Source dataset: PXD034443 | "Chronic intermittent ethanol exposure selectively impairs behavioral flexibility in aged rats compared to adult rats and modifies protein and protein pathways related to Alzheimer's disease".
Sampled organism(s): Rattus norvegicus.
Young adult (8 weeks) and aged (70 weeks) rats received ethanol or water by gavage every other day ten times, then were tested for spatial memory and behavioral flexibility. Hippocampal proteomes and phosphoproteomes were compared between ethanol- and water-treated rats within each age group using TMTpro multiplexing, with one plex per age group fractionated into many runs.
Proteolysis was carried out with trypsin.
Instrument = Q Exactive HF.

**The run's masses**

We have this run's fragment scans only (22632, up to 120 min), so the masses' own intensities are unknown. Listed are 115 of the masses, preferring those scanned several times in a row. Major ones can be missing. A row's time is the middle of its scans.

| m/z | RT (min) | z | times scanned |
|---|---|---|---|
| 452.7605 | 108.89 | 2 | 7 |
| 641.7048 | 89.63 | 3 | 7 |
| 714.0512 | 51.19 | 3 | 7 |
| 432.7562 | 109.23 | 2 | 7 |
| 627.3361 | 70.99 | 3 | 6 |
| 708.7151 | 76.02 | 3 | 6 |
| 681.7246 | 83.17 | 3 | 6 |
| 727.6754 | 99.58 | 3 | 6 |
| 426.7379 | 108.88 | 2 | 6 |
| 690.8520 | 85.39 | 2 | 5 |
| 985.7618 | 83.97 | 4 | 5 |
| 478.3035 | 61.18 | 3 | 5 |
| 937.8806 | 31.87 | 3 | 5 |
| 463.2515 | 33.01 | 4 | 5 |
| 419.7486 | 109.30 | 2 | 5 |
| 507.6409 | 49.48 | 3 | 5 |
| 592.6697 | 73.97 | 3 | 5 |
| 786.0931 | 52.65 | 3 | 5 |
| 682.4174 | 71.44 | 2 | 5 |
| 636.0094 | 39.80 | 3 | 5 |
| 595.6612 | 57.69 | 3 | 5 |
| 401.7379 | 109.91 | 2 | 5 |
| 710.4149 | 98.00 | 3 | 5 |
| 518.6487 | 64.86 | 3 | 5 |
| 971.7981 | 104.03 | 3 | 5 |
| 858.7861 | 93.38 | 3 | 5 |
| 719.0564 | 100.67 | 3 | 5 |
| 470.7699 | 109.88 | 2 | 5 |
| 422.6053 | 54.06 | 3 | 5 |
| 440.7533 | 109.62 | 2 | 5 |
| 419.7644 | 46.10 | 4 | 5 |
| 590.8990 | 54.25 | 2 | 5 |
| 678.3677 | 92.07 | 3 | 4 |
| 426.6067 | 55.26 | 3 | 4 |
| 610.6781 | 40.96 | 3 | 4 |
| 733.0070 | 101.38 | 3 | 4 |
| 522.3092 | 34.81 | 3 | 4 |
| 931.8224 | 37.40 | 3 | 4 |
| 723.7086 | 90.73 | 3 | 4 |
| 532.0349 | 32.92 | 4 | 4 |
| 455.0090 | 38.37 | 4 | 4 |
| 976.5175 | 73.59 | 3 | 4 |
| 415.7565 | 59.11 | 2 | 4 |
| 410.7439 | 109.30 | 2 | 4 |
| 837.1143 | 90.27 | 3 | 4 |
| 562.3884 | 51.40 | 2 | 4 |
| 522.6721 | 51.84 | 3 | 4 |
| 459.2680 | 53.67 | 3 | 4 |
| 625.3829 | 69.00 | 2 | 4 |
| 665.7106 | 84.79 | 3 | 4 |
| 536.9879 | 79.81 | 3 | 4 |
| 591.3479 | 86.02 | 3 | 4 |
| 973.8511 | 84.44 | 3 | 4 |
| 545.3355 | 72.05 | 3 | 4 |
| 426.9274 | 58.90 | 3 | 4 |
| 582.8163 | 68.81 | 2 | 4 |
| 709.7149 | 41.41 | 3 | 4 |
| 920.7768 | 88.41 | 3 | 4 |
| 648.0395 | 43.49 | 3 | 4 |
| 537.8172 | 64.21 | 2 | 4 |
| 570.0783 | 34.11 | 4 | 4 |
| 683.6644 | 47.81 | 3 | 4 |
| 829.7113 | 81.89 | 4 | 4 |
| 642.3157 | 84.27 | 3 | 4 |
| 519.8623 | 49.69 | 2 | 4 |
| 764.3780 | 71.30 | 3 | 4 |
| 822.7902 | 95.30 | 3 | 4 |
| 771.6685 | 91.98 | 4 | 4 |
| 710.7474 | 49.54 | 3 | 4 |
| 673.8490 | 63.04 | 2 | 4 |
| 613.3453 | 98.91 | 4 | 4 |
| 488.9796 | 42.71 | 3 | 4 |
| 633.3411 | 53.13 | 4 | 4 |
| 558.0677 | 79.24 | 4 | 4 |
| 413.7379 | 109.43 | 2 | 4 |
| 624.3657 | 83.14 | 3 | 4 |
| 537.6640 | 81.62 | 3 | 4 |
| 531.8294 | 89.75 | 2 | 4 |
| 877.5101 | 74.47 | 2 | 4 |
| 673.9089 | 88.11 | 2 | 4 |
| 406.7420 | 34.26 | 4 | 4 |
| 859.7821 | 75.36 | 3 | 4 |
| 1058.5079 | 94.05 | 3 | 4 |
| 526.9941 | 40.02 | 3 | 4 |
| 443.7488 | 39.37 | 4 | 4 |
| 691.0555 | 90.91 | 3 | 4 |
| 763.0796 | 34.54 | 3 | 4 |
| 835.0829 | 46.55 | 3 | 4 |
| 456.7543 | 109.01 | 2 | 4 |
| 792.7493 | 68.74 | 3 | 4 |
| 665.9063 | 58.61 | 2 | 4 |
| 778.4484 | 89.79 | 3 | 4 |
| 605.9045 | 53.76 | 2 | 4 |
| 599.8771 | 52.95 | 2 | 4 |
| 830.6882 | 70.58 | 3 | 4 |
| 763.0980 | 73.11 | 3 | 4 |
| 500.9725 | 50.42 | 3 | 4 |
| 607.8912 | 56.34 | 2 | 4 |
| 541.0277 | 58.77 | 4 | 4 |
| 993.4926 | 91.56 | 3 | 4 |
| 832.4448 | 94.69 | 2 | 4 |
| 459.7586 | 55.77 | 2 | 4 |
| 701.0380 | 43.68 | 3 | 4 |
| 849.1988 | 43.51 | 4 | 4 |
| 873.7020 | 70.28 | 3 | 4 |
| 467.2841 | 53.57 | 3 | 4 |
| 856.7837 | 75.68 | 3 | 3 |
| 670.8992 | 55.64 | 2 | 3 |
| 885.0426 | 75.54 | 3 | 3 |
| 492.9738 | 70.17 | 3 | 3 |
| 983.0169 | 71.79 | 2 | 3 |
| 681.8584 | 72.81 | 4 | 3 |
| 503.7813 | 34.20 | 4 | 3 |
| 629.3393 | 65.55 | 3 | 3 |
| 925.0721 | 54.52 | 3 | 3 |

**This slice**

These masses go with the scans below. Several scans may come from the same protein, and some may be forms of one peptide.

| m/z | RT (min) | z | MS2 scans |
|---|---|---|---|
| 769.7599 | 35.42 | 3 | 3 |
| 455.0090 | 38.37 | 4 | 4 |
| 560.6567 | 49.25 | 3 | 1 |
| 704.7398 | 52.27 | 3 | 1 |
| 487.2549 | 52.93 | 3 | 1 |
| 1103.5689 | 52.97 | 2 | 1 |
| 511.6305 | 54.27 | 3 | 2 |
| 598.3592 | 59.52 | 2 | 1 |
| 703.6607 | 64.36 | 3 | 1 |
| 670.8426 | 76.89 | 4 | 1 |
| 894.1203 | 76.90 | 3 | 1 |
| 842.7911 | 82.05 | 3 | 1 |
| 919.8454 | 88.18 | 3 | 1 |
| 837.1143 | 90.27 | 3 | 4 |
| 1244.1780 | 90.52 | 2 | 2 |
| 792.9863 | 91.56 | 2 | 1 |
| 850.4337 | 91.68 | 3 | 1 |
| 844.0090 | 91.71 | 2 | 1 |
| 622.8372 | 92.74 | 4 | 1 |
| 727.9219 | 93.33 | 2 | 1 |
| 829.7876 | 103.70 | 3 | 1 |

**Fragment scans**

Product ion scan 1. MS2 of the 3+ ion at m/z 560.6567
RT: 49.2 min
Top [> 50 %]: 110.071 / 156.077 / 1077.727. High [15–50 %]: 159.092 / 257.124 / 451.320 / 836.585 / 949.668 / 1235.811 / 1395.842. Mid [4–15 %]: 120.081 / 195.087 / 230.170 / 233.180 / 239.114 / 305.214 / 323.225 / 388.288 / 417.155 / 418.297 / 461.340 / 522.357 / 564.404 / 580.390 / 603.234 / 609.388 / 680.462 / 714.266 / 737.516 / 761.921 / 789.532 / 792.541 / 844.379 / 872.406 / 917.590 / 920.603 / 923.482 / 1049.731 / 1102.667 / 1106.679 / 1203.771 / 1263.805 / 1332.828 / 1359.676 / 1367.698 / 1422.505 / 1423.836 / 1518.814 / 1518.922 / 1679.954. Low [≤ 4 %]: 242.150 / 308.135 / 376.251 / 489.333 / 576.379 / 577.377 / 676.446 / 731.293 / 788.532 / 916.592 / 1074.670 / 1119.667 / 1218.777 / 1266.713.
Assignments: 156.08 y(1) | 257.12 y(2) | 417.16 y(3) | 603.23 y(4) | 731.29 y(5) | 844.38 y(6) | 737.52 b(1) | 836.59 b(2) | 949.67 b(3) | 1077.73 b(4) | 1263.81 b(5) | 1423.84 b(6) | 239.11 y(2)-H2O | 714.27 y(5)-NH3 | 1049.73 a(4) | 1235.81 a(5) | 1395.84 a(6) | 1679.95 prec | 242.15 int(IQ) | 110.07 immonium H | 159.09 immonium W | 305.21 tag ion
Match: (tmtpro)-K(tmtpro)VIQWC(cam)TH
Conf.: 0.99
Protein: S-phase kinase-associated protein 1 (Skp1, Q6PEC4)

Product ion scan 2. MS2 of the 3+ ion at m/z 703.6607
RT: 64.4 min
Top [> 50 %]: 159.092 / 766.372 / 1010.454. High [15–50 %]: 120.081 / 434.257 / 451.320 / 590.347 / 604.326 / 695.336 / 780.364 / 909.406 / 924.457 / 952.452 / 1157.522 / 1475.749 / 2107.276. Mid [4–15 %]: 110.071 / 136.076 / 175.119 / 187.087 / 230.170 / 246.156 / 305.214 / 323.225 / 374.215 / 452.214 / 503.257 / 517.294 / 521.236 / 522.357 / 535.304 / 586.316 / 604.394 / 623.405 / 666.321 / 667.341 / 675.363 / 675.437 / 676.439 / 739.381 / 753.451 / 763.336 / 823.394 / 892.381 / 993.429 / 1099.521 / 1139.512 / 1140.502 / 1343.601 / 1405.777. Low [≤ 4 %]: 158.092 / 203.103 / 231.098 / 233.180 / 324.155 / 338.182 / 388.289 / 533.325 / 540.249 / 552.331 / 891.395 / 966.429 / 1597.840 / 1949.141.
Assignments: 175.12 y(1) | 246.16 y(2) | 374.22 y(3) | 503.26 y(4) | 666.32 y(5) | 780.36 y(6) | 909.41 y(7) | 1010.45 y(8) | 1157.52 y(9) | 1343.60 y(10) | 434.26 b(1) | 535.30 b(2) | 695.34 b(3) | 766.37 b(4) | 952.45 b(5) | 1099.52 b(6) | 158.09 y(1)-NH3 | 763.34 y(6)-NH3 | 891.40 y(7)-H2O | 892.38 y(7)-NH3 | 993.43 y(8)-NH3 | 1139.51 y(9)-H2O | 1140.50 y(9)-NH3 | 517.29 b(2)-H2O | 667.34 a(3) | 924.46 a(5) | 203.10 int(TE-CO) | 231.10 int(TE) | 120.08 immonium F | 136.08 immonium Y | 159.09 immonium W | 305.21 tag ion
Match: (tmtpro)-ETC(cam)AWFTENYEQAR
Conf.: 0.99
Protein: GDP-L-fucose synthase (Gfus, A6HS39)

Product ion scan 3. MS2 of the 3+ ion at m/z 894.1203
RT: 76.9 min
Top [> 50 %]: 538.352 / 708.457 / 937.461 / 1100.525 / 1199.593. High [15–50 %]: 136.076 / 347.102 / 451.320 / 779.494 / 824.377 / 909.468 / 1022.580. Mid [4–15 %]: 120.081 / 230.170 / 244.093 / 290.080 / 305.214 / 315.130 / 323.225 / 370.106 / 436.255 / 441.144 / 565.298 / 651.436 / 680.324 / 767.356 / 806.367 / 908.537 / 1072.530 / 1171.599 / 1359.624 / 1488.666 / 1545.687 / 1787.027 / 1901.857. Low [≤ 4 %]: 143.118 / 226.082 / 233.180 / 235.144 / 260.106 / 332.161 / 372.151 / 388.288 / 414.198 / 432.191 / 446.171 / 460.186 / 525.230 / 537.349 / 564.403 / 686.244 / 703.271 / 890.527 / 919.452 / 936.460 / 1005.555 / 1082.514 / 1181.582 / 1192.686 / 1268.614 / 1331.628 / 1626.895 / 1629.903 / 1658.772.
Assignments: 451.32 y(1) | 538.35 y(2) | 651.44 y(3) | 708.46 y(4) | 779.49 y(5) | 908.54 y(6) | 1022.58 y(7) | 1192.69 y(9) | 436.26 b(1) | 565.30 b(2) | 680.32 b(3) | 767.36 b(4) | 824.38 b(5) | 937.46 b(6) | 1100.53 b(7) | 1199.59 b(8) | 1359.62 b(9) | 1488.67 b(10) | 1545.69 b(11) | 1658.77 b(12) | 1901.86 b(14) | 890.53 y(6)-H2O | 1005.56 y(7)-NH3 | 806.37 b(5)-H2O | 919.45 b(6)-H2O | 1082.51 b(7)-H2O | 1181.58 b(8)-H2O | 909.47 a(6) | 1072.53 a(7) | 1171.60 a(8) | 1331.63 a(9) | 226.08 int(NE-H2O) | 244.09 int(NE) | 260.11 int(VC(cam)) | 290.08 int(C(cam)E) | 315.13 int(NEA) | 347.10 int(C(cam)EG) | 372.15 int(NEAG) | 414.20 int(EGIN) | 446.17 int(VC(cam)EG) | 460.19 int(C(cam)EGI) | 136.08 immonium Y | 305.21 tag ion
Match: (tmtpro)-MEDSGIYVC(cam)EGINEAGISK(tmtpro)
Conf.: 0.99
Protein: Vascular cell adhesion protein 1 (Vcam1, P29534)

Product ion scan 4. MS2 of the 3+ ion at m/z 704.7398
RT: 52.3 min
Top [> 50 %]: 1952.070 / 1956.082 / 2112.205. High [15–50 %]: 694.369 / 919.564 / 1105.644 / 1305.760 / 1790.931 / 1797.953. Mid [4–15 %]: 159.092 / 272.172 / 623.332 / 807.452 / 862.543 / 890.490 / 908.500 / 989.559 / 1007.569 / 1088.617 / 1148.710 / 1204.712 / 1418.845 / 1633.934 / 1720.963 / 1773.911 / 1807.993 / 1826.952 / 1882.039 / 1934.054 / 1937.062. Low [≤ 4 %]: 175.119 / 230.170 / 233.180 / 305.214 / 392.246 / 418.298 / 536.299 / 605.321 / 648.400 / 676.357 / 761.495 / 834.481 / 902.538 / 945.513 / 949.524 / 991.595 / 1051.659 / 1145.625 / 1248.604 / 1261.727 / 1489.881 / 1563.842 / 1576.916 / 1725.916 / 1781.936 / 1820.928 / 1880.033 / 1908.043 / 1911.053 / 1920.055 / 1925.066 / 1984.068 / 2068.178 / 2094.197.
Assignments: 175.12 y(1) | 272.17 y(2) | 761.50 y(4) | 862.54 y(5) | 919.56 y(6) | 1105.64 y(7) | 1204.71 y(8) | 1305.76 y(9) | 1418.85 y(10) | 1489.88 y(11) | 1576.92 y(12) | 1633.93 y(13) | 1720.96 y(14) | 392.25 b(1) | 536.30 b(3) | 623.33 b(4) | 694.37 b(5) | 807.45 b(6) | 908.50 b(7) | 1007.57 b(8) | 902.54 y(6)-NH3 | 1088.62 y(7)-NH3 | 605.32 b(4)-H2O | 676.36 b(5)-H2O | 890.49 b(7)-H2O | 989.56 b(8)-H2O | 2112.21 prec | 648.40 int(GTGK(tmtpro)) | 159.09 immonium W | 305.21 tag ion
Match: (tmtpro)-SSGSALTVWGTGK(tmtpro)PR
Conf.: 0.99
Protein: GDP-L-fucose synthase (Gfus, A6HS39)

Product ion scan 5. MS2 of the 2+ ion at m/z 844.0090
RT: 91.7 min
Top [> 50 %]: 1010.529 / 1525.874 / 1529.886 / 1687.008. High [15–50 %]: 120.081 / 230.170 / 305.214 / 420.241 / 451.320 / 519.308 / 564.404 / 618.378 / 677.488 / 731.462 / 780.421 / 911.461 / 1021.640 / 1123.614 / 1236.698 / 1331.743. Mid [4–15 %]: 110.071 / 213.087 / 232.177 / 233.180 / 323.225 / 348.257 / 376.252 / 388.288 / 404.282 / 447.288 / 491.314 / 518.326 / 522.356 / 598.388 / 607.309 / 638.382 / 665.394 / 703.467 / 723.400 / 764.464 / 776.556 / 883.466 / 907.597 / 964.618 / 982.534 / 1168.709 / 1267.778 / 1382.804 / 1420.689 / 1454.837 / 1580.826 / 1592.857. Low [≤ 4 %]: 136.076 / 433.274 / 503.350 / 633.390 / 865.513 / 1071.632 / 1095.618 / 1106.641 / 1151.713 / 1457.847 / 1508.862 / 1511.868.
Assignments: 451.32 y(1) | 564.40 y(2) | 677.49 y(3) | 776.56 y(4) | 907.60 y(5) | 964.62 y(6) | 1021.64 y(7) | 1168.71 y(8) | 1267.78 y(9) | 420.24 b(1) | 519.31 b(2) | 723.40 b(4) | 780.42 b(5) | 911.46 b(6) | 1010.53 b(7) | 1123.61 b(8) | 1236.70 b(9) | 491.31 a(2) | 638.38 a(3) | 883.47 a(6) | 982.53 a(7) | 1095.62 a(8) | 1687.01 prec | 120.08 immonium F | 305.21 tag ion
Match: (tmtpro)-DVFGGMVLLK(tmtpro)
Conf.: 0.99
Protein: Arachidonate--CoA ligase (Slc27a4, A6JTS4)

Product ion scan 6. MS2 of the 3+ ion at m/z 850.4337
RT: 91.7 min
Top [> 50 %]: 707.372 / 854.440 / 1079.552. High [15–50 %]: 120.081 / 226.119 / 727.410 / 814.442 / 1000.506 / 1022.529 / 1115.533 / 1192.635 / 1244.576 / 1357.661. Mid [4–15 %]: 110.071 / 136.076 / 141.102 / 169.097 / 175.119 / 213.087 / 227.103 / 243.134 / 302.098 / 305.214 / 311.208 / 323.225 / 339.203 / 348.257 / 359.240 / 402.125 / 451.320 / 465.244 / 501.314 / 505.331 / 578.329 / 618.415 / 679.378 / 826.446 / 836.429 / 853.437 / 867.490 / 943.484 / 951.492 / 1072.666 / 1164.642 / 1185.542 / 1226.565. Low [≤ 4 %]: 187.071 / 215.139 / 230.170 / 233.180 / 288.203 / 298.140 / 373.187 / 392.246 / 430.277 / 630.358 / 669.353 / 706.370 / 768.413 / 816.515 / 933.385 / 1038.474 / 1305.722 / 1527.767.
Assignments: 175.12 y(1) | 288.20 y(2) | 359.24 y(3) | 430.28 y(4) | 501.31 y(5) | 630.36 y(6) | 727.41 y(7) | 814.44 y(8) | 943.48 y(9) | 1000.51 y(10) | 1115.53 y(11) | 1244.58 y(12) | 1357.66 y(13) | 1527.77 y(15) | 465.24 b(1) | 578.33 b(2) | 707.37 b(3) | 854.44 b(4) | 951.49 b(5) | 1022.53 b(6) | 1079.55 b(7) | 1192.64 b(8) | 1305.72 b(9) | 1226.57 y(12)-H2O | 836.43 b(4)-H2O | 679.38 a(3) | 826.45 a(4) | 1164.64 a(8) | 141.10 int(PA-CO) | 169.10 int(PA) | 187.07 int(GE) | 215.14 int(LE-CO) | 226.12 int(PAG) | 227.10 int(PE) | 243.13 int(LE) | 298.14 int(PEA) | 302.10 int(EDG) | 339.20 int(PAGL) | 373.19 int(FPAG) | 120.08 immonium F | 305.21 tag ion
Match: (tmtpro)-C(cam)LEFPAGLIEDGESPEAAALR
Conf.: 0.99
Protein: ADP-sugar pyrophosphatase (Nudt5, Q6AY63)

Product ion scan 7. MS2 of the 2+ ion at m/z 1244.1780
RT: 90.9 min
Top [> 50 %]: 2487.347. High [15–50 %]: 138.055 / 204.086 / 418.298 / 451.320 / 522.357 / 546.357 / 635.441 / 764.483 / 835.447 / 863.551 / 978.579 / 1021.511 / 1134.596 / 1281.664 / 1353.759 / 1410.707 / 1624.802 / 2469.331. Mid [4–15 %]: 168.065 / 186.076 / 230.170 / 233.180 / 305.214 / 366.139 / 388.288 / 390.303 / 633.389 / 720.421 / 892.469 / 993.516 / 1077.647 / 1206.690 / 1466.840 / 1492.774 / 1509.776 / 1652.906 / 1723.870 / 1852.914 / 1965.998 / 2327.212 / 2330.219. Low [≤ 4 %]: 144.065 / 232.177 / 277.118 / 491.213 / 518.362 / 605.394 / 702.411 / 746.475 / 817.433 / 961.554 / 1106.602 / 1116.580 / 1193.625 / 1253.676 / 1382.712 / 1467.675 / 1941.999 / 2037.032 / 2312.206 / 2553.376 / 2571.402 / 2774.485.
Assignments: 451.32 y(1) | 522.36 y(2) | 635.44 y(3) | 764.48 y(4) | 863.55 y(5) | 978.58 y(6) | 1077.65 y(7) | 1206.69 y(8) | 1353.76 y(9) | 1466.84 y(10) | 1652.91 y(12) | 1942.00 y(15) | 418.30 b(1) | 546.36 b(2) | 633.39 b(3) | 720.42 b(4) | 835.45 b(5) | 892.47 b(6) | 1021.51 b(7) | 1134.60 b(8) | 1281.66 b(9) | 1410.71 b(10) | 1509.78 b(11) | 1624.80 b(12) | 1723.87 b(13) | 1852.91 b(14) | 1966.00 b(15) | 2037.03 b(16) | 746.48 y(4)-H2O | 961.55 y(6)-NH3 | 702.41 b(4)-H2O | 817.43 b(5)-H2O | 1116.58 b(8)-H2O | 390.30 a(1) | 518.36 a(2) | 605.39 a(3) | 993.52 a(7) | 1106.60 a(8) | 1253.68 a(9) | 1382.71 a(10) | 2487.35 prec | 277.12 int(FE) | 491.21 int(FEVD) | 305.21 tag ion
Match: (tmtpro)-LQSSDGEIFEVDVEIAK(tmtpro)
Conf.: 0.99
Protein: S-phase kinase-associated protein 1 (Skp1, Q6PEC4)

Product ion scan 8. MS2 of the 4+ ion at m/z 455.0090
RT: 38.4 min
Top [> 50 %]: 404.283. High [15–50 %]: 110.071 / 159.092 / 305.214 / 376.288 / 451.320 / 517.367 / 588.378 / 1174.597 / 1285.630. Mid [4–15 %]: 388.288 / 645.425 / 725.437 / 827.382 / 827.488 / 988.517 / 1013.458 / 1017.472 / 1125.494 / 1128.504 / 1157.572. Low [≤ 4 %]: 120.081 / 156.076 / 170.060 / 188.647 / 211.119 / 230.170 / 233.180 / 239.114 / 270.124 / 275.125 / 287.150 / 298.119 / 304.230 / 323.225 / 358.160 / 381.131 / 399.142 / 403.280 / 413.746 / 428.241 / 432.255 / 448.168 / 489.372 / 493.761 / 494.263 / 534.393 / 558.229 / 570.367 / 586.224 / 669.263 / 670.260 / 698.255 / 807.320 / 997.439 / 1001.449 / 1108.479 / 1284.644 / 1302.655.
Assignments: 451.32 y(1) | 588.38 y(2) | 725.44 y(3) | 413.75 y(4)++ | 493.76 y(5)++ | 404.28 b(1) | 517.37 b(2) | 645.43 b(3) | 570.37 y(2)-H2O | 376.29 a(1) | 489.37 a(2) | 211.12 int(TH-CO) | 239.11 int(TH) | 275.13 int(HH) | 381.13 int(C(cam)TH-H2O) | 399.14 int(C(cam)TH) | 448.17 int(WC(cam)T) | 110.07 immonium H | 159.09 immonium W | 305.21 tag ion
Match: (tmtpro)-VIQWC(cam)THHK(tmtpro)
Conf.: 0.99
Protein: S-phase kinase-associated protein 1 (Skp1, Q6PEC4)

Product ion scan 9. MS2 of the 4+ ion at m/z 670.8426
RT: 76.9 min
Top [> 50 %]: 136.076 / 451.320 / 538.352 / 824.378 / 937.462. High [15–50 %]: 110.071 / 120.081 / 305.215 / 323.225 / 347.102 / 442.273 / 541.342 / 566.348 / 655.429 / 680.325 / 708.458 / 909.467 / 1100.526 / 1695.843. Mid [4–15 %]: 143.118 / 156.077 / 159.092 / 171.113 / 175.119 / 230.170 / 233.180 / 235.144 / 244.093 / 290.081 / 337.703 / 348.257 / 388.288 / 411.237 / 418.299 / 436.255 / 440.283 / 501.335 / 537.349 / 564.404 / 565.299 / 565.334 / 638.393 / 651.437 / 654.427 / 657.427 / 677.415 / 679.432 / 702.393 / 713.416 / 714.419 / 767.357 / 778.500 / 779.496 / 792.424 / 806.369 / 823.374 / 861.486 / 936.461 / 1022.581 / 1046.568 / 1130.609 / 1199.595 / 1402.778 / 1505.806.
Same neutral mass as scan 3, at another charge and at about the same time. Shared peaks include that scan's b(7), b(8), y(1), y(2), y(3), y(4), y(5) and y(7).
Assignments: 451.32 y(1) | 538.35 y(2) | 651.44 y(3) | 708.46 y(4) | 779.50 y(5) | 1022.58 y(7) | 436.26 b(1) | 565.30 b(2) | 680.33 b(3) | 767.36 b(4) | 824.38 b(5) | 937.46 b(6) | 1100.53 b(7) | 1199.60 b(8) | 806.37 b(5)-H2O | 909.47 a(6) | 143.12 int(GI-CO) | 171.11 int(GI) | 244.09 int(NE) | 290.08 int(C(cam)E) | 347.10 int(C(cam)EG) | 136.08 immonium Y | 305.22 tag ion
Match: (tmtpro)-MEDSGIYVC(cam)EGINEAGISK(tmtpro)
Conf.: 0.99
Protein: Vascular cell adhesion protein 1 (Vcam1, P29534)

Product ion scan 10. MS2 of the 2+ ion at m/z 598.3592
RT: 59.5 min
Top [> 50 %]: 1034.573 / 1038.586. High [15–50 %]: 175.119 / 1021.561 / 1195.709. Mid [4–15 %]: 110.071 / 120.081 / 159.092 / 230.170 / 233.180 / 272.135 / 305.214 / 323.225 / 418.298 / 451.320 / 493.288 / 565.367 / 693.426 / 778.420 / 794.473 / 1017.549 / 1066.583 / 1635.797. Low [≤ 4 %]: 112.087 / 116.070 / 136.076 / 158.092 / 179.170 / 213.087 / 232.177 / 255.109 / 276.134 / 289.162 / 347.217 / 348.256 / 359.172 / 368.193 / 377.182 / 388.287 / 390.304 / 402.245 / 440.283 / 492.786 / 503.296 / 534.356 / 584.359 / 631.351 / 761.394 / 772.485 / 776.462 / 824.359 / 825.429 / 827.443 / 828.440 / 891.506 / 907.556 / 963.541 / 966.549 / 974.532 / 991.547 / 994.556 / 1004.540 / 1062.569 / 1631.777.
Assignments: 175.12 y(1) | 289.16 y(2) | 402.25 y(3) | 503.30 y(4) | 631.35 y(5) | 778.42 y(6) | 418.30 b(1) | 565.37 b(2) | 693.43 b(3) | 794.47 b(4) | 907.56 b(5) | 158.09 y(1)-NH3 | 272.14 y(2)-NH3 | 761.39 y(6)-NH3 | 776.46 b(4)-H2O | 390.30 a(1) | 1195.71 prec | 112.09 immonium R-NH3 | 120.08 immonium F | 305.21 tag ion
Match: (tmtpro)-IFQTLNR
Conf.: 0.99
Protein: Ubiquitin-associated domain-containing protein 1 (Ubac1, Q5XIR9)

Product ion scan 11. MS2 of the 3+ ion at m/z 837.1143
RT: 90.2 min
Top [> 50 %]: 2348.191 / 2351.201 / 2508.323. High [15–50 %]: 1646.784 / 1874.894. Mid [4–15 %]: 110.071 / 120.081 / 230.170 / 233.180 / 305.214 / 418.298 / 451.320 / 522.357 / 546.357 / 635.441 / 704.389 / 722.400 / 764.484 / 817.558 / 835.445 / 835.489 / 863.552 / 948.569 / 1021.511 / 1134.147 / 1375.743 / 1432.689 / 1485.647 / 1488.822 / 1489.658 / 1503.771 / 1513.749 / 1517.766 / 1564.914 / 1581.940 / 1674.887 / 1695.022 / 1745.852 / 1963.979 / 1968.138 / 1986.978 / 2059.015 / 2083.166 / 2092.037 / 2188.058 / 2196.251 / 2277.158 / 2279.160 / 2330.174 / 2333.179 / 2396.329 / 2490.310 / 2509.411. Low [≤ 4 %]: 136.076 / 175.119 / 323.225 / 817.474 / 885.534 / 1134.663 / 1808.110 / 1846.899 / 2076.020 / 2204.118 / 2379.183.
Compared with scan 7, this peptide measures about 21.98 Da heavier. Shared peaks include that scan's b(2), b(5), b(7), y(1), y(2), y(3), y(4) and y(5). Shifted by that mass: that scan's b(12) to 1646.78, b(13) to 1745.85, b(14) to 1874.89, b(16) to 2059.02, y(9) to 1375.74.
Assignments: 451.32 y(1) | 522.36 y(2) | 635.44 y(3) | 764.48 y(4) | 863.55 y(5) | 1375.74 y(9) | 1488.82 y(10) | 1674.89 y(12) | 1963.98 y(15) | 2092.04 y(16) | 418.30 b(1) | 546.36 b(2) | 835.45 b(5) | 1021.51 b(7) | 1646.78 b(12) | 1745.85 b(13) | 1874.89 b(14) | 2059.02 b(16) | 1846.90 a(14) | 120.08 immonium F | 305.21 tag ion
Match: (tmtpro)-LQSSDGEIFEVDVEIAK(tmtpro) with a sodium ion in place of a proton (+21.982 Da); the site is not settled
Conf.: 0.90
Protein: S-phase kinase-associated protein 1 (Skp1, Q6PEC4)

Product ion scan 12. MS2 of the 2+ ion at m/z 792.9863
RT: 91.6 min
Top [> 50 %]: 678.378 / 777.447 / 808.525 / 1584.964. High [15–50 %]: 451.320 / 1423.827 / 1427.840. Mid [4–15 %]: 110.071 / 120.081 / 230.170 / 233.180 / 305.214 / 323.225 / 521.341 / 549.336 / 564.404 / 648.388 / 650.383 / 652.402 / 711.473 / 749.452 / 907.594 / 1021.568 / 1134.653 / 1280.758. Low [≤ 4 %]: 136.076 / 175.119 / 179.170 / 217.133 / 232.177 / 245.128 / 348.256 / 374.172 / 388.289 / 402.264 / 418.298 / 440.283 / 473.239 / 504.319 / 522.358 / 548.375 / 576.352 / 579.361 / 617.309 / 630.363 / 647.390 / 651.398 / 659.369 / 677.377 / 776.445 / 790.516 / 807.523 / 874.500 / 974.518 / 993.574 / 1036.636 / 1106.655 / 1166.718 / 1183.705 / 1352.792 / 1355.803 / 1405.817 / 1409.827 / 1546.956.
Assignments: 451.32 y(1) | 564.40 y(2) | 711.47 y(3) | 808.53 y(4) | 907.59 y(5) | 1036.64 y(6) | 1183.71 y(7) | 402.26 b(1) | 549.34 b(2) | 678.38 b(3) | 777.45 b(4) | 874.50 b(5) | 1021.57 b(6) | 1134.65 b(7) | 790.52 y(4)-H2O | 521.34 a(2) | 650.38 a(3) | 749.45 a(4) | 993.57 a(6) | 1106.66 a(7) | 1584.96 prec | 217.13 int(PF-CO) | 245.13 int(PF) | 473.24 int(FEVP) | 120.08 immonium F | 305.21 tag ion
Match: (tmtpro)-PFEVPFLK(tmtpro)
Conf.: 0.99
Protein: ADP-sugar pyrophosphatase (Nudt5, Q6AY63)

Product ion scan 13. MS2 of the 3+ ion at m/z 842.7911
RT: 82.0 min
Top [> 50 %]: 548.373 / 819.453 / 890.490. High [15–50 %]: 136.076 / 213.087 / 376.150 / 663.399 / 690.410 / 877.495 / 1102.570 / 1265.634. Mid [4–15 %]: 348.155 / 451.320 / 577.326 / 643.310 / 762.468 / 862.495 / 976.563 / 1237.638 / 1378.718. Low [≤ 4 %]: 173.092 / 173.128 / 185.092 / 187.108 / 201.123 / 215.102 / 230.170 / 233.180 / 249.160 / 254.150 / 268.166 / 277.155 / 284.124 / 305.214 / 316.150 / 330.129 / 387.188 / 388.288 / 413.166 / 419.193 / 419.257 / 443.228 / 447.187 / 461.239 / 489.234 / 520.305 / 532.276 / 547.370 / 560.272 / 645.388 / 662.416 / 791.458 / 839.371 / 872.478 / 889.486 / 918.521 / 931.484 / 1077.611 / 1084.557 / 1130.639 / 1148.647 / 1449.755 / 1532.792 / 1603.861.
Assignments: 451.32 y(1) | 548.37 y(2) | 663.40 y(3) | 762.47 y(4) | 877.50 y(5) | 976.56 y(6) | 1077.61 y(7) | 1148.65 y(8) | 419.26 b(1) | 520.31 b(2) | 577.33 b(3) | 690.41 b(4) | 819.45 b(5) | 890.49 b(6) | 1102.57 b(8) | 1265.63 b(9) | 1378.72 b(10) | 1449.76 b(11) | 645.39 y(3)-H2O | 1130.64 y(8)-H2O | 872.48 b(6)-H2O | 1084.56 b(8)-H2O | 1532.79 b(12)-H2O | 662.42 a(4) | 791.46 a(5) | 862.50 a(6) | 1237.64 a(9) | 173.09 int(AT) | 173.13 int(TV-CO) | 185.09 int(PD-CO) | 187.11 int(VD-CO) | 201.12 int(TV) | 213.09 int(PD) | 215.10 int(VD) | 249.16 int(YL-CO) | 277.16 int(YL) | 284.12 int(APD) | 316.15 int(TVD) | 330.13 int(DVD) | 376.15 int(PDY) | 387.19 int(ATVD) | 413.17 int(EAPD) | 447.19 int(APDY) | 489.23 int(PDYL) | 560.27 int(PDYLA) | 136.08 immonium Y | 305.21 tag ion
Match: (tmtpro)-NTGIEAPDYLATVDVDPK(tmtpro)
Conf.: 0.99
Protein: Methanethiol oxidase (Selenbp1, Q8VIF7)

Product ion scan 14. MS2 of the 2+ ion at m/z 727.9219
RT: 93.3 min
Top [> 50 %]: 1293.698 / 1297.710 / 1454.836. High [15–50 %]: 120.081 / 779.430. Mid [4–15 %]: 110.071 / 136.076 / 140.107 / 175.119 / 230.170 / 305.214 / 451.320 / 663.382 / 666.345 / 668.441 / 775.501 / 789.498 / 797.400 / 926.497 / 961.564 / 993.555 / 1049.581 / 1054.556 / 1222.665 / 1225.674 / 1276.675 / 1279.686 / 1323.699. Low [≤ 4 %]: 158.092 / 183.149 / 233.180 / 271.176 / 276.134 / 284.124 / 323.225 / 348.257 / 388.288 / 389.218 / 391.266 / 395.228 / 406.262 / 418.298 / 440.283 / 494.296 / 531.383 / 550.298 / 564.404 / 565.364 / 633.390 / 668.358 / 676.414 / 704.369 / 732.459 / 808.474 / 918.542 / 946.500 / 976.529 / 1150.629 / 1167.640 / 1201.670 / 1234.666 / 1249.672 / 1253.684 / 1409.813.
Assignments: 175.12 y(1) | 676.41 y(5) | 789.50 y(6) | 918.54 y(7) | 1049.58 y(8) | 406.26 b(1) | 666.35 b(3) | 779.43 b(4) | 926.50 b(5) | 1054.56 b(6) | 1167.64 b(7) | 158.09 y(1)-NH3 | 271.18 y(2)-NH3 | 1454.84 prec | 120.08 immonium F | 305.21 tag ion
Match: (tmtpro)-TMEIFQLLR
Conf.: 0.99
Protein: Mediator of RNA polymerase II transcription subunit 30 (Med30, A6HRF0)

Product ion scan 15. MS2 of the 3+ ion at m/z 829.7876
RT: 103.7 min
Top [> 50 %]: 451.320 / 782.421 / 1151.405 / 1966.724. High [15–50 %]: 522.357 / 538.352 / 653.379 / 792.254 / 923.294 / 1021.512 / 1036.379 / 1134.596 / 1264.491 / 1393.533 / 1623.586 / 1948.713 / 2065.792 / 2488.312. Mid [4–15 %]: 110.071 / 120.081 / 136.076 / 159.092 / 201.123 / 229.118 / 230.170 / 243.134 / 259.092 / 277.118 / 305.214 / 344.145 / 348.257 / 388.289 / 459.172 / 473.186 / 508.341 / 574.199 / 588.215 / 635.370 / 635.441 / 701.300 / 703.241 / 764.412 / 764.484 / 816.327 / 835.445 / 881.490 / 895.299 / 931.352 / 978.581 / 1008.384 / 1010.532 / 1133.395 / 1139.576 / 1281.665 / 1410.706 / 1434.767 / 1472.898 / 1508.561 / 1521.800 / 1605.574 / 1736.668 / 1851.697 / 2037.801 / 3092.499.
The same neutral mass as scan 7, at another charge, but 13 min later. The peaks in common include that scan's b(8), b(9), b(10), y(1), y(2), y(3), y(4) and y(6).
Assignments: 451.32 y(1) | 522.36 y(2) | 635.44 y(3) | 764.48 y(4) | 978.58 y(6) | 835.45 b(5) | 1021.51 b(7) | 1134.60 b(8) | 1281.67 b(9) | 1410.71 b(10) | 120.08 immonium F | 305.21 tag ion
Match: (tmtpro)-LQSSDGEIFEVDVEIAK(tmtpro)
Conf.: 0.99
Protein: S-phase kinase-associated protein 1 (Skp1, Q6PEC4)

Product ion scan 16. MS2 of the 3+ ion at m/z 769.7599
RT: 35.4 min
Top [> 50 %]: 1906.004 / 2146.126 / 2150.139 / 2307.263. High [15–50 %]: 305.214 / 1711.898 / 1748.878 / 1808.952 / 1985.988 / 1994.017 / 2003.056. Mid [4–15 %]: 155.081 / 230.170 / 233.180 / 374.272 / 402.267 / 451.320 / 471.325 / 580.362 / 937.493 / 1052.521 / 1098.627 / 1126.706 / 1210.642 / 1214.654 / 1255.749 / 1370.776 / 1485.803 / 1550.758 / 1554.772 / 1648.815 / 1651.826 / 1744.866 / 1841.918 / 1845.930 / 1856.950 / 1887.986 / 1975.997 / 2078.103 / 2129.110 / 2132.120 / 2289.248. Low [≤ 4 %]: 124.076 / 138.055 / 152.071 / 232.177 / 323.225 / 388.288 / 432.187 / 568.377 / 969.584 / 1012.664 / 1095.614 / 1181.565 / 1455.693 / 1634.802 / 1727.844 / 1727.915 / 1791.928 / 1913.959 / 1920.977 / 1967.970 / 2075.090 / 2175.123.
Assignments: 451.32 y(1) | 580.36 y(2) | 1012.66 y(3) | 1126.71 y(4) | 1255.75 y(5) | 1370.78 y(6) | 1485.80 y(7) | 1711.90 y(9) | 1808.95 y(10) | 1906.00 y(11) | 402.27 b(1) | 937.49 b(6) | 1052.52 b(7) | 1181.57 b(8) | 1727.92 b(10) | 1856.95 b(11) | 1791.93 y(10)-NH3 | 1887.99 y(11)-H2O | 374.27 a(1) | 471.33 a(2) | 568.38 a(3) | 2307.26 prec | 305.21 tag ion
Match: (tmtpro)-PPPPEDDENK(tmtpro)EK(tmtpro)
Conf.: 0.99
Protein: S-phase kinase-associated protein 1 (Skp1, Q6PEC4)

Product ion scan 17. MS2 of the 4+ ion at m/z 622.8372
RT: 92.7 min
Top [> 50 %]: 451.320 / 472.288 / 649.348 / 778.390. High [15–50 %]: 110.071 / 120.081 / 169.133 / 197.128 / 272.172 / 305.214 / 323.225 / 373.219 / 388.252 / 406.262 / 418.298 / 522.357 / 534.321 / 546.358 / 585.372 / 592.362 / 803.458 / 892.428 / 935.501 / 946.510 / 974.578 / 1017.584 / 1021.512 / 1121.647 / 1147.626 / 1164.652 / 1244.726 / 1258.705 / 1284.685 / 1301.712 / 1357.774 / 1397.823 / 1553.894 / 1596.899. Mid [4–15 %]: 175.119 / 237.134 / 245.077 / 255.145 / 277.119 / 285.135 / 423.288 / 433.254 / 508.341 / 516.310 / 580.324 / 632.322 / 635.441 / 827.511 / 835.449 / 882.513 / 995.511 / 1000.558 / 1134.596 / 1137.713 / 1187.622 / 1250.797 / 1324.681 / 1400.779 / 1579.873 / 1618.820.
Assignments: 451.32 y(1) | 522.36 y(2) | 635.44 y(3) | 418.30 b(1) | 546.36 b(2) | 835.45 b(5) | 1021.51 b(7) | 1134.60 b(8) | 120.08 immonium F | 305.21 tag ion
Match: (tmtpro)-LQSSDGEIFEVDVEIAK(tmtpro) isolated at M+1
Conf.: 0.90
Protein: S-phase kinase-associated protein 1 (Skp1, Q6PEC4)

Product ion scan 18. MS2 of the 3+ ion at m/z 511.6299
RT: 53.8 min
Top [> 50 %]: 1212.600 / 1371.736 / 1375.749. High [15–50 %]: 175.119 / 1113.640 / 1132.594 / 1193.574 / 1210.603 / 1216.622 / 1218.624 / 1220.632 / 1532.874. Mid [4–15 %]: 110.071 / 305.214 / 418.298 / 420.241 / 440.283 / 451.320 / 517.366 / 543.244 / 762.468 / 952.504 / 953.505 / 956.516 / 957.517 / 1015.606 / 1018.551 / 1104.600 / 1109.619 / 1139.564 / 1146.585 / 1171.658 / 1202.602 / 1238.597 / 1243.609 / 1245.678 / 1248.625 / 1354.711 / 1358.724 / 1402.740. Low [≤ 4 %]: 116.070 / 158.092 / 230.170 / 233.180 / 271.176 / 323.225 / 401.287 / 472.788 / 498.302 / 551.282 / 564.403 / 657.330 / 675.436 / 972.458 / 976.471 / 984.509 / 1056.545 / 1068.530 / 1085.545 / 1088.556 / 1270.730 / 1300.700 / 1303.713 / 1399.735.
Assignments: 175.12 y(1) | 543.24 y(4) | 418.30 b(1) | 517.37 b(2) | 675.44 b(4) | 762.47 b(5) | 158.09 y(1)-NH3 | 110.07 immonium H | 305.21 tag ion
Match: (tmtpro)-LVTGSLLAC(cam)HR isolated at M+2
Conf.: 0.50
Protein: ubiquitinyl hydrolase 1 (Usp24, A0A8I6A2B7), if the peptide is right

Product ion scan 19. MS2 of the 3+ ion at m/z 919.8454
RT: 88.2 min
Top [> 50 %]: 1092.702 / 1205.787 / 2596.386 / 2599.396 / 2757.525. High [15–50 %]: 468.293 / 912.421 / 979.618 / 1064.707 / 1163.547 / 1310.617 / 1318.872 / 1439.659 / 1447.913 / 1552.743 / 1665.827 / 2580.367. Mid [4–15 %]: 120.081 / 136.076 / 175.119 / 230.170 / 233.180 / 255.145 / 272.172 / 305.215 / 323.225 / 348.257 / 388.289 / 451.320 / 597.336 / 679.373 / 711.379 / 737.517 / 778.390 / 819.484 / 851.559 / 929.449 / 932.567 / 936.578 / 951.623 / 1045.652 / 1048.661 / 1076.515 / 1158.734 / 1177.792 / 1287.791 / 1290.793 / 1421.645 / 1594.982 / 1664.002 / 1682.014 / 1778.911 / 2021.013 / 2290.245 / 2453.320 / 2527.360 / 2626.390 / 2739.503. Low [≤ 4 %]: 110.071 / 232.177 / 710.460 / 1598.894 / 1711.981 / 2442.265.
Assignments: 175.12 y(1) | 272.17 y(2) | 468.29 y(4) | 597.34 y(5) | 711.38 y(6) | 929.45 y(7) | 1076.52 y(8) | 1163.55 y(9) | 1310.62 y(10) | 1439.66 y(11) | 1552.74 y(12) | 1665.83 y(13) | 1778.91 y(14) | 2021.01 y(16) | 737.52 b(1) | 851.56 b(2) | 979.62 b(3) | 1092.70 b(4) | 1205.79 b(5) | 1318.87 b(6) | 1447.91 b(7) | 1594.98 b(8) | 1682.01 b(9) | 2290.25 b(13) | 255.15 y(2)-NH3 | 912.42 y(7)-NH3 | 1421.65 y(11)-H2O | 1664.00 b(9)-H2O | 951.62 a(3) | 1064.71 a(4) | 1177.79 a(5) | 2757.53 prec | 120.08 immonium F | 305.22 tag ion
Match: (tmtpro)-K(tmtpro)NQLLLEFSFW(diox)NEPVPR
Conf.: 0.90
Protein: Glioblastoma amplified sequence (Nipsnap2, Q5RK08)

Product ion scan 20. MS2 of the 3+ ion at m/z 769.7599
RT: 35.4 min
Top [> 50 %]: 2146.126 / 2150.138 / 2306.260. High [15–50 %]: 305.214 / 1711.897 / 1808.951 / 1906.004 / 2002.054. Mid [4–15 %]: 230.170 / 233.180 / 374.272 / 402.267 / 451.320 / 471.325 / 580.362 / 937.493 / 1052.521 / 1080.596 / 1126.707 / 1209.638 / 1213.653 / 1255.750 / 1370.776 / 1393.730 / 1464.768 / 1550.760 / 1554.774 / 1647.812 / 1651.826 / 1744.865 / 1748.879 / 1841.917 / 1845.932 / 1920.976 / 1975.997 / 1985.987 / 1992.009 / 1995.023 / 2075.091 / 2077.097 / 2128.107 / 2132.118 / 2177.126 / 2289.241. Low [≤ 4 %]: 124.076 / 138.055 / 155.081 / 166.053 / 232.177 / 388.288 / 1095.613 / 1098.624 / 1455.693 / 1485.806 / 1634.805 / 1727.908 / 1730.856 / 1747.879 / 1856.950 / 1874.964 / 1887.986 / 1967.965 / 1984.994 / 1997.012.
The same precursor as scan 16 and at about the same time. The peaks in common include that scan's y(2), y(4), y(5), y(6), y(7), y(9), y(10) and y(11).
Assignments: 451.32 y(1) | 580.36 y(2) | 1126.71 y(4) | 1255.75 y(5) | 1370.78 y(6) | 1485.81 y(7) | 1711.90 y(9) | 1808.95 y(10) | 1906.00 y(11) | 402.27 b(1) | 937.49 b(6) | 1052.52 b(7) | 1727.91 b(10) | 1856.95 b(11) | 1887.99 y(11)-H2O | 374.27 a(1) | 471.33 a(2) | 305.21 tag ion
Match: (tmtpro)-PPPPEDDENK(tmtpro)EK(tmtpro)
Conf.: 0.99
Protein: S-phase kinase-associated protein 1 (Skp1, Q6PEC4)

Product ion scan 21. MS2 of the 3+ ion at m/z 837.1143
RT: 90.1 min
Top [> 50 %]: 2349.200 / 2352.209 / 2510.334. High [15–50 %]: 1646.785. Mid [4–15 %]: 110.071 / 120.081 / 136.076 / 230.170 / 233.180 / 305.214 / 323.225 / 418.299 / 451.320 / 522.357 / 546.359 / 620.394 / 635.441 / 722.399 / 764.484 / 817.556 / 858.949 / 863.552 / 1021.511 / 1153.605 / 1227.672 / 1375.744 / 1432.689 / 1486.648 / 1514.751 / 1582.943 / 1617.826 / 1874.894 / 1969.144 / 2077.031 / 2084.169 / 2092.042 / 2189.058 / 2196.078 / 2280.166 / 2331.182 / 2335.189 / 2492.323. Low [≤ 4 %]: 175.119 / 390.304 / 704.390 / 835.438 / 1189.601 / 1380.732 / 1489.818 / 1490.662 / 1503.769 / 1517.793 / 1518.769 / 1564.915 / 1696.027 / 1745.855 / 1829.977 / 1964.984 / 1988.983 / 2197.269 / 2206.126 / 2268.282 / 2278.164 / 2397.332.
Assignments: no ion series assigned
Match: no reliable match

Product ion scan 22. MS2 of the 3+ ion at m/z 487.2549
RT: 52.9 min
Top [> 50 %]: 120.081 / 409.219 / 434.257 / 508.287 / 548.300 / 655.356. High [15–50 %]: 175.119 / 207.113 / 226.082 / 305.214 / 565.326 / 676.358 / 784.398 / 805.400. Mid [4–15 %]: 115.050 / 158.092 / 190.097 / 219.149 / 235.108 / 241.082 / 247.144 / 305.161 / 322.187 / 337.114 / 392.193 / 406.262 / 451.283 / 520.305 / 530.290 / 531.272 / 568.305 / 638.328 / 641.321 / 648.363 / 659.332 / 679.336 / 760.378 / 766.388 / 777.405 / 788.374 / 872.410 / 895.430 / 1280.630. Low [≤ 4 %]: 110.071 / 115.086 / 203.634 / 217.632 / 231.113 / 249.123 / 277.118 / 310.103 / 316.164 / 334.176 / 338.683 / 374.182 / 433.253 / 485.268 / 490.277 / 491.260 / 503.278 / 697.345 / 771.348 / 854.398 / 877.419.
Assignments: 175.12 y(1) | 322.19 y(2) | 409.22 y(3) | 508.29 y(4) | 655.36 y(5) | 784.40 y(6) | 434.26 b(1) | 548.30 b(2) | 676.36 b(3) | 805.40 b(4) | 158.09 y(1)-NH3 | 305.16 y(2)-NH3 | 392.19 y(3)-NH3 | 490.28 y(4)-H2O | 491.26 y(4)-NH3 | 638.33 y(5)-NH3 | 766.39 y(6)-H2O | 895.43 y(7)-NH3 | 530.29 b(2)-H2O | 531.27 b(2)-NH3 | 659.33 b(3)-NH3 | 788.37 b(4)-NH3 | 406.26 a(1) | 520.31 a(2) | 648.36 a(3) | 777.41 a(4) | 207.11 int(SF-CO) | 219.15 int(FV-CO) | 235.11 int(SF) | 247.14 int(FV) | 249.12 int(EF-CO) | 277.12 int(EF) | 316.16 int(FVS-H2O) | 334.18 int(FVS) | 120.08 immonium F | 305.21 tag ion
Match: (tmtpro)-ENQEFVSFR
Conf.: 0.99
Protein: Glioblastoma amplified sequence (Nipsnap2, Q5RK08)

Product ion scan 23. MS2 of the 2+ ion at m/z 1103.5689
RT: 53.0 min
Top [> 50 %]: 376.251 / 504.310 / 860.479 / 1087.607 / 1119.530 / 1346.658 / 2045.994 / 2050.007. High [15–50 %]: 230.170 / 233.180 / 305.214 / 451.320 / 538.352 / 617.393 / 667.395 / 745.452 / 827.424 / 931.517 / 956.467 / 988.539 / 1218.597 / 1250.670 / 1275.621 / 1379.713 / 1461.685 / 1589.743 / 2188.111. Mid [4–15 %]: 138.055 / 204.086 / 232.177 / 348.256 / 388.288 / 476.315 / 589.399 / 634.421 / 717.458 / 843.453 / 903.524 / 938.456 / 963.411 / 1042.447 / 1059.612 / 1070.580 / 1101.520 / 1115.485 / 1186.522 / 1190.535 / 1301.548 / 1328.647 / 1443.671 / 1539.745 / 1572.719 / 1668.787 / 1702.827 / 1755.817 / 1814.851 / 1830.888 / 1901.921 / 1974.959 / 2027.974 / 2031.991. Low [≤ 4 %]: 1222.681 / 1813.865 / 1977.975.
Assignments: 451.32 y(1) | 538.35 y(2) | 667.40 y(3) | 827.42 y(4) | 956.47 y(5) | 1119.53 y(6) | 1218.60 y(7) | 1275.62 y(8) | 1346.66 y(9) | 1461.69 y(10) | 1589.74 y(11) | 1702.83 y(12) | 1830.89 y(13) | 376.25 b(1) | 504.31 b(2) | 617.39 b(3) | 745.45 b(4) | 860.48 b(5) | 931.52 b(6) | 988.54 b(7) | 1087.61 b(8) | 1250.67 b(9) | 1379.71 b(10) | 1539.75 b(11) | 1668.79 b(12) | 1755.82 b(13) | 938.46 y(5)-H2O | 1101.52 y(6)-H2O | 1328.65 y(9)-H2O | 1443.67 y(10)-H2O | 1572.72 y(11)-NH3 | 1813.87 y(13)-NH3 | 843.45 b(5)-NH3 | 1070.58 b(8)-NH3 | 348.26 a(1) | 476.32 a(2) | 589.40 a(3) | 717.46 a(4) | 903.52 a(6) | 1059.61 a(8) | 1222.68 a(9) | 305.21 tag ion
Match: (tmtpro)-AQLQDAGVYEC(cam)ESK(tmtpro)
Conf.: 0.99
Protein: Vascular cell adhesion protein 1 (Vcam1, P29534)

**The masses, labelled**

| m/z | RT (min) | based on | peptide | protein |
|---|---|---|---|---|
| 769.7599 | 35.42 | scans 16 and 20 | (tmtpro)-PPPPEDDENK(tmtpro)EK(tmtpro) | Skp1 |
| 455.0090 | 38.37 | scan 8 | (tmtpro)-VIQWC(cam)THHK(tmtpro) | Skp1 |
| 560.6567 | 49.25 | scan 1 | (tmtpro)-K(tmtpro)VIQWC(cam)TH | Skp1 |
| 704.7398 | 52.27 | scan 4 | (tmtpro)-SSGSALTVWGTGK(tmtpro)PR | Gfus |
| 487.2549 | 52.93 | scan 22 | (tmtpro)-ENQEFVSFR | Nipsnap2 |
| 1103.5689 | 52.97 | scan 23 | (tmtpro)-AQLQDAGVYEC(cam)ESK(tmtpro) | Vcam1 |
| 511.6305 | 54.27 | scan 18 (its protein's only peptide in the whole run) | (tmtpro)-LVTGSLLAC(cam)HR isolated at M+2 (uncertain) | Usp24, if the peptide is right (rests on one peptide) |
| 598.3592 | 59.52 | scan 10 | (tmtpro)-IFQTLNR | Ubac1 |
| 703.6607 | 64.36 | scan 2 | (tmtpro)-ETC(cam)AWFTENYEQAR | Gfus |
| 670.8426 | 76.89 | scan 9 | (tmtpro)-MEDSGIYVC(cam)EGINEAGISK(tmtpro) | Vcam1 |
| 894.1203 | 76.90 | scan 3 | (tmtpro)-MEDSGIYVC(cam)EGINEAGISK(tmtpro) | Vcam1 |
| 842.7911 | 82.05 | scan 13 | (tmtpro)-NTGIEAPDYLATVDVDPK(tmtpro) | Selenbp1 |
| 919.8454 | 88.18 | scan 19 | (tmtpro)-K(tmtpro)NQLLLEFSFW(diox)NEPVPR | Nipsnap2 |
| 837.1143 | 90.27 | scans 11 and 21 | (tmtpro)-LQSSDGEIFEVDVEIAK(tmtpro) and a sodium ion in place of a proton (+21.982 Da), position not fixed by the fragments | Skp1 |
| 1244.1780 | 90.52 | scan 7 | (tmtpro)-LQSSDGEIFEVDVEIAK(tmtpro) | Skp1 |
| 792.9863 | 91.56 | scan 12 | (tmtpro)-PFEVPFLK(tmtpro) | Nudt5 |
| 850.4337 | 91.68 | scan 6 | (tmtpro)-C(cam)LEFPAGLIEDGESPEAAALR | Nudt5 |
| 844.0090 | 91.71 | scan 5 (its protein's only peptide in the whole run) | (tmtpro)-DVFGGMVLLK(tmtpro) | Slc27a4 (rests on one peptide) |
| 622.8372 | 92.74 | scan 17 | (tmtpro)-LQSSDGEIFEVDVEIAK(tmtpro) isolated at M+1 | Skp1 |
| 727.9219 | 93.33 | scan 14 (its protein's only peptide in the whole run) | (tmtpro)-TMEIFQLLR | Med30 (rests on one peptide) |
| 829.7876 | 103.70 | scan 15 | (tmtpro)-LQSSDGEIFEVDVEIAK(tmtpro) | Skp1 |

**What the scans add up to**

- Scans 1, 7, 8, 11, 15, 16, 17 and 20: 4 peptides of S-phase kinase-associated protein 1 (Skp1, Q6PEC4). These scans cover residues 6-22, 57-66 and 69-80 of its 163 residues.
- Scans 2 and 4: 2 peptides of GDP-L-fucose synthase (Gfus, A6HS39). These scans cover residues 200-214 and 307-320 of its 321 residues.
- Scans 3, 9 and 23: 2 peptides of Vascular cell adhesion protein 1 (Vcam1, P29534). These scans cover residues 571-589 and 658-671 of its 739 residues.
- Scans 6 and 12: 2 peptides of ADP-sugar pyrophosphatase (Nudt5, Q6AY63). These scans cover residues 91-111 and 211-218 of its 219 residues.
- Scans 19 and 22: 2 peptides of Glioblastoma amplified sequence (Nipsnap2, Q5RK08). These scans cover residues 141-149 and 160-176 of its 281 residues.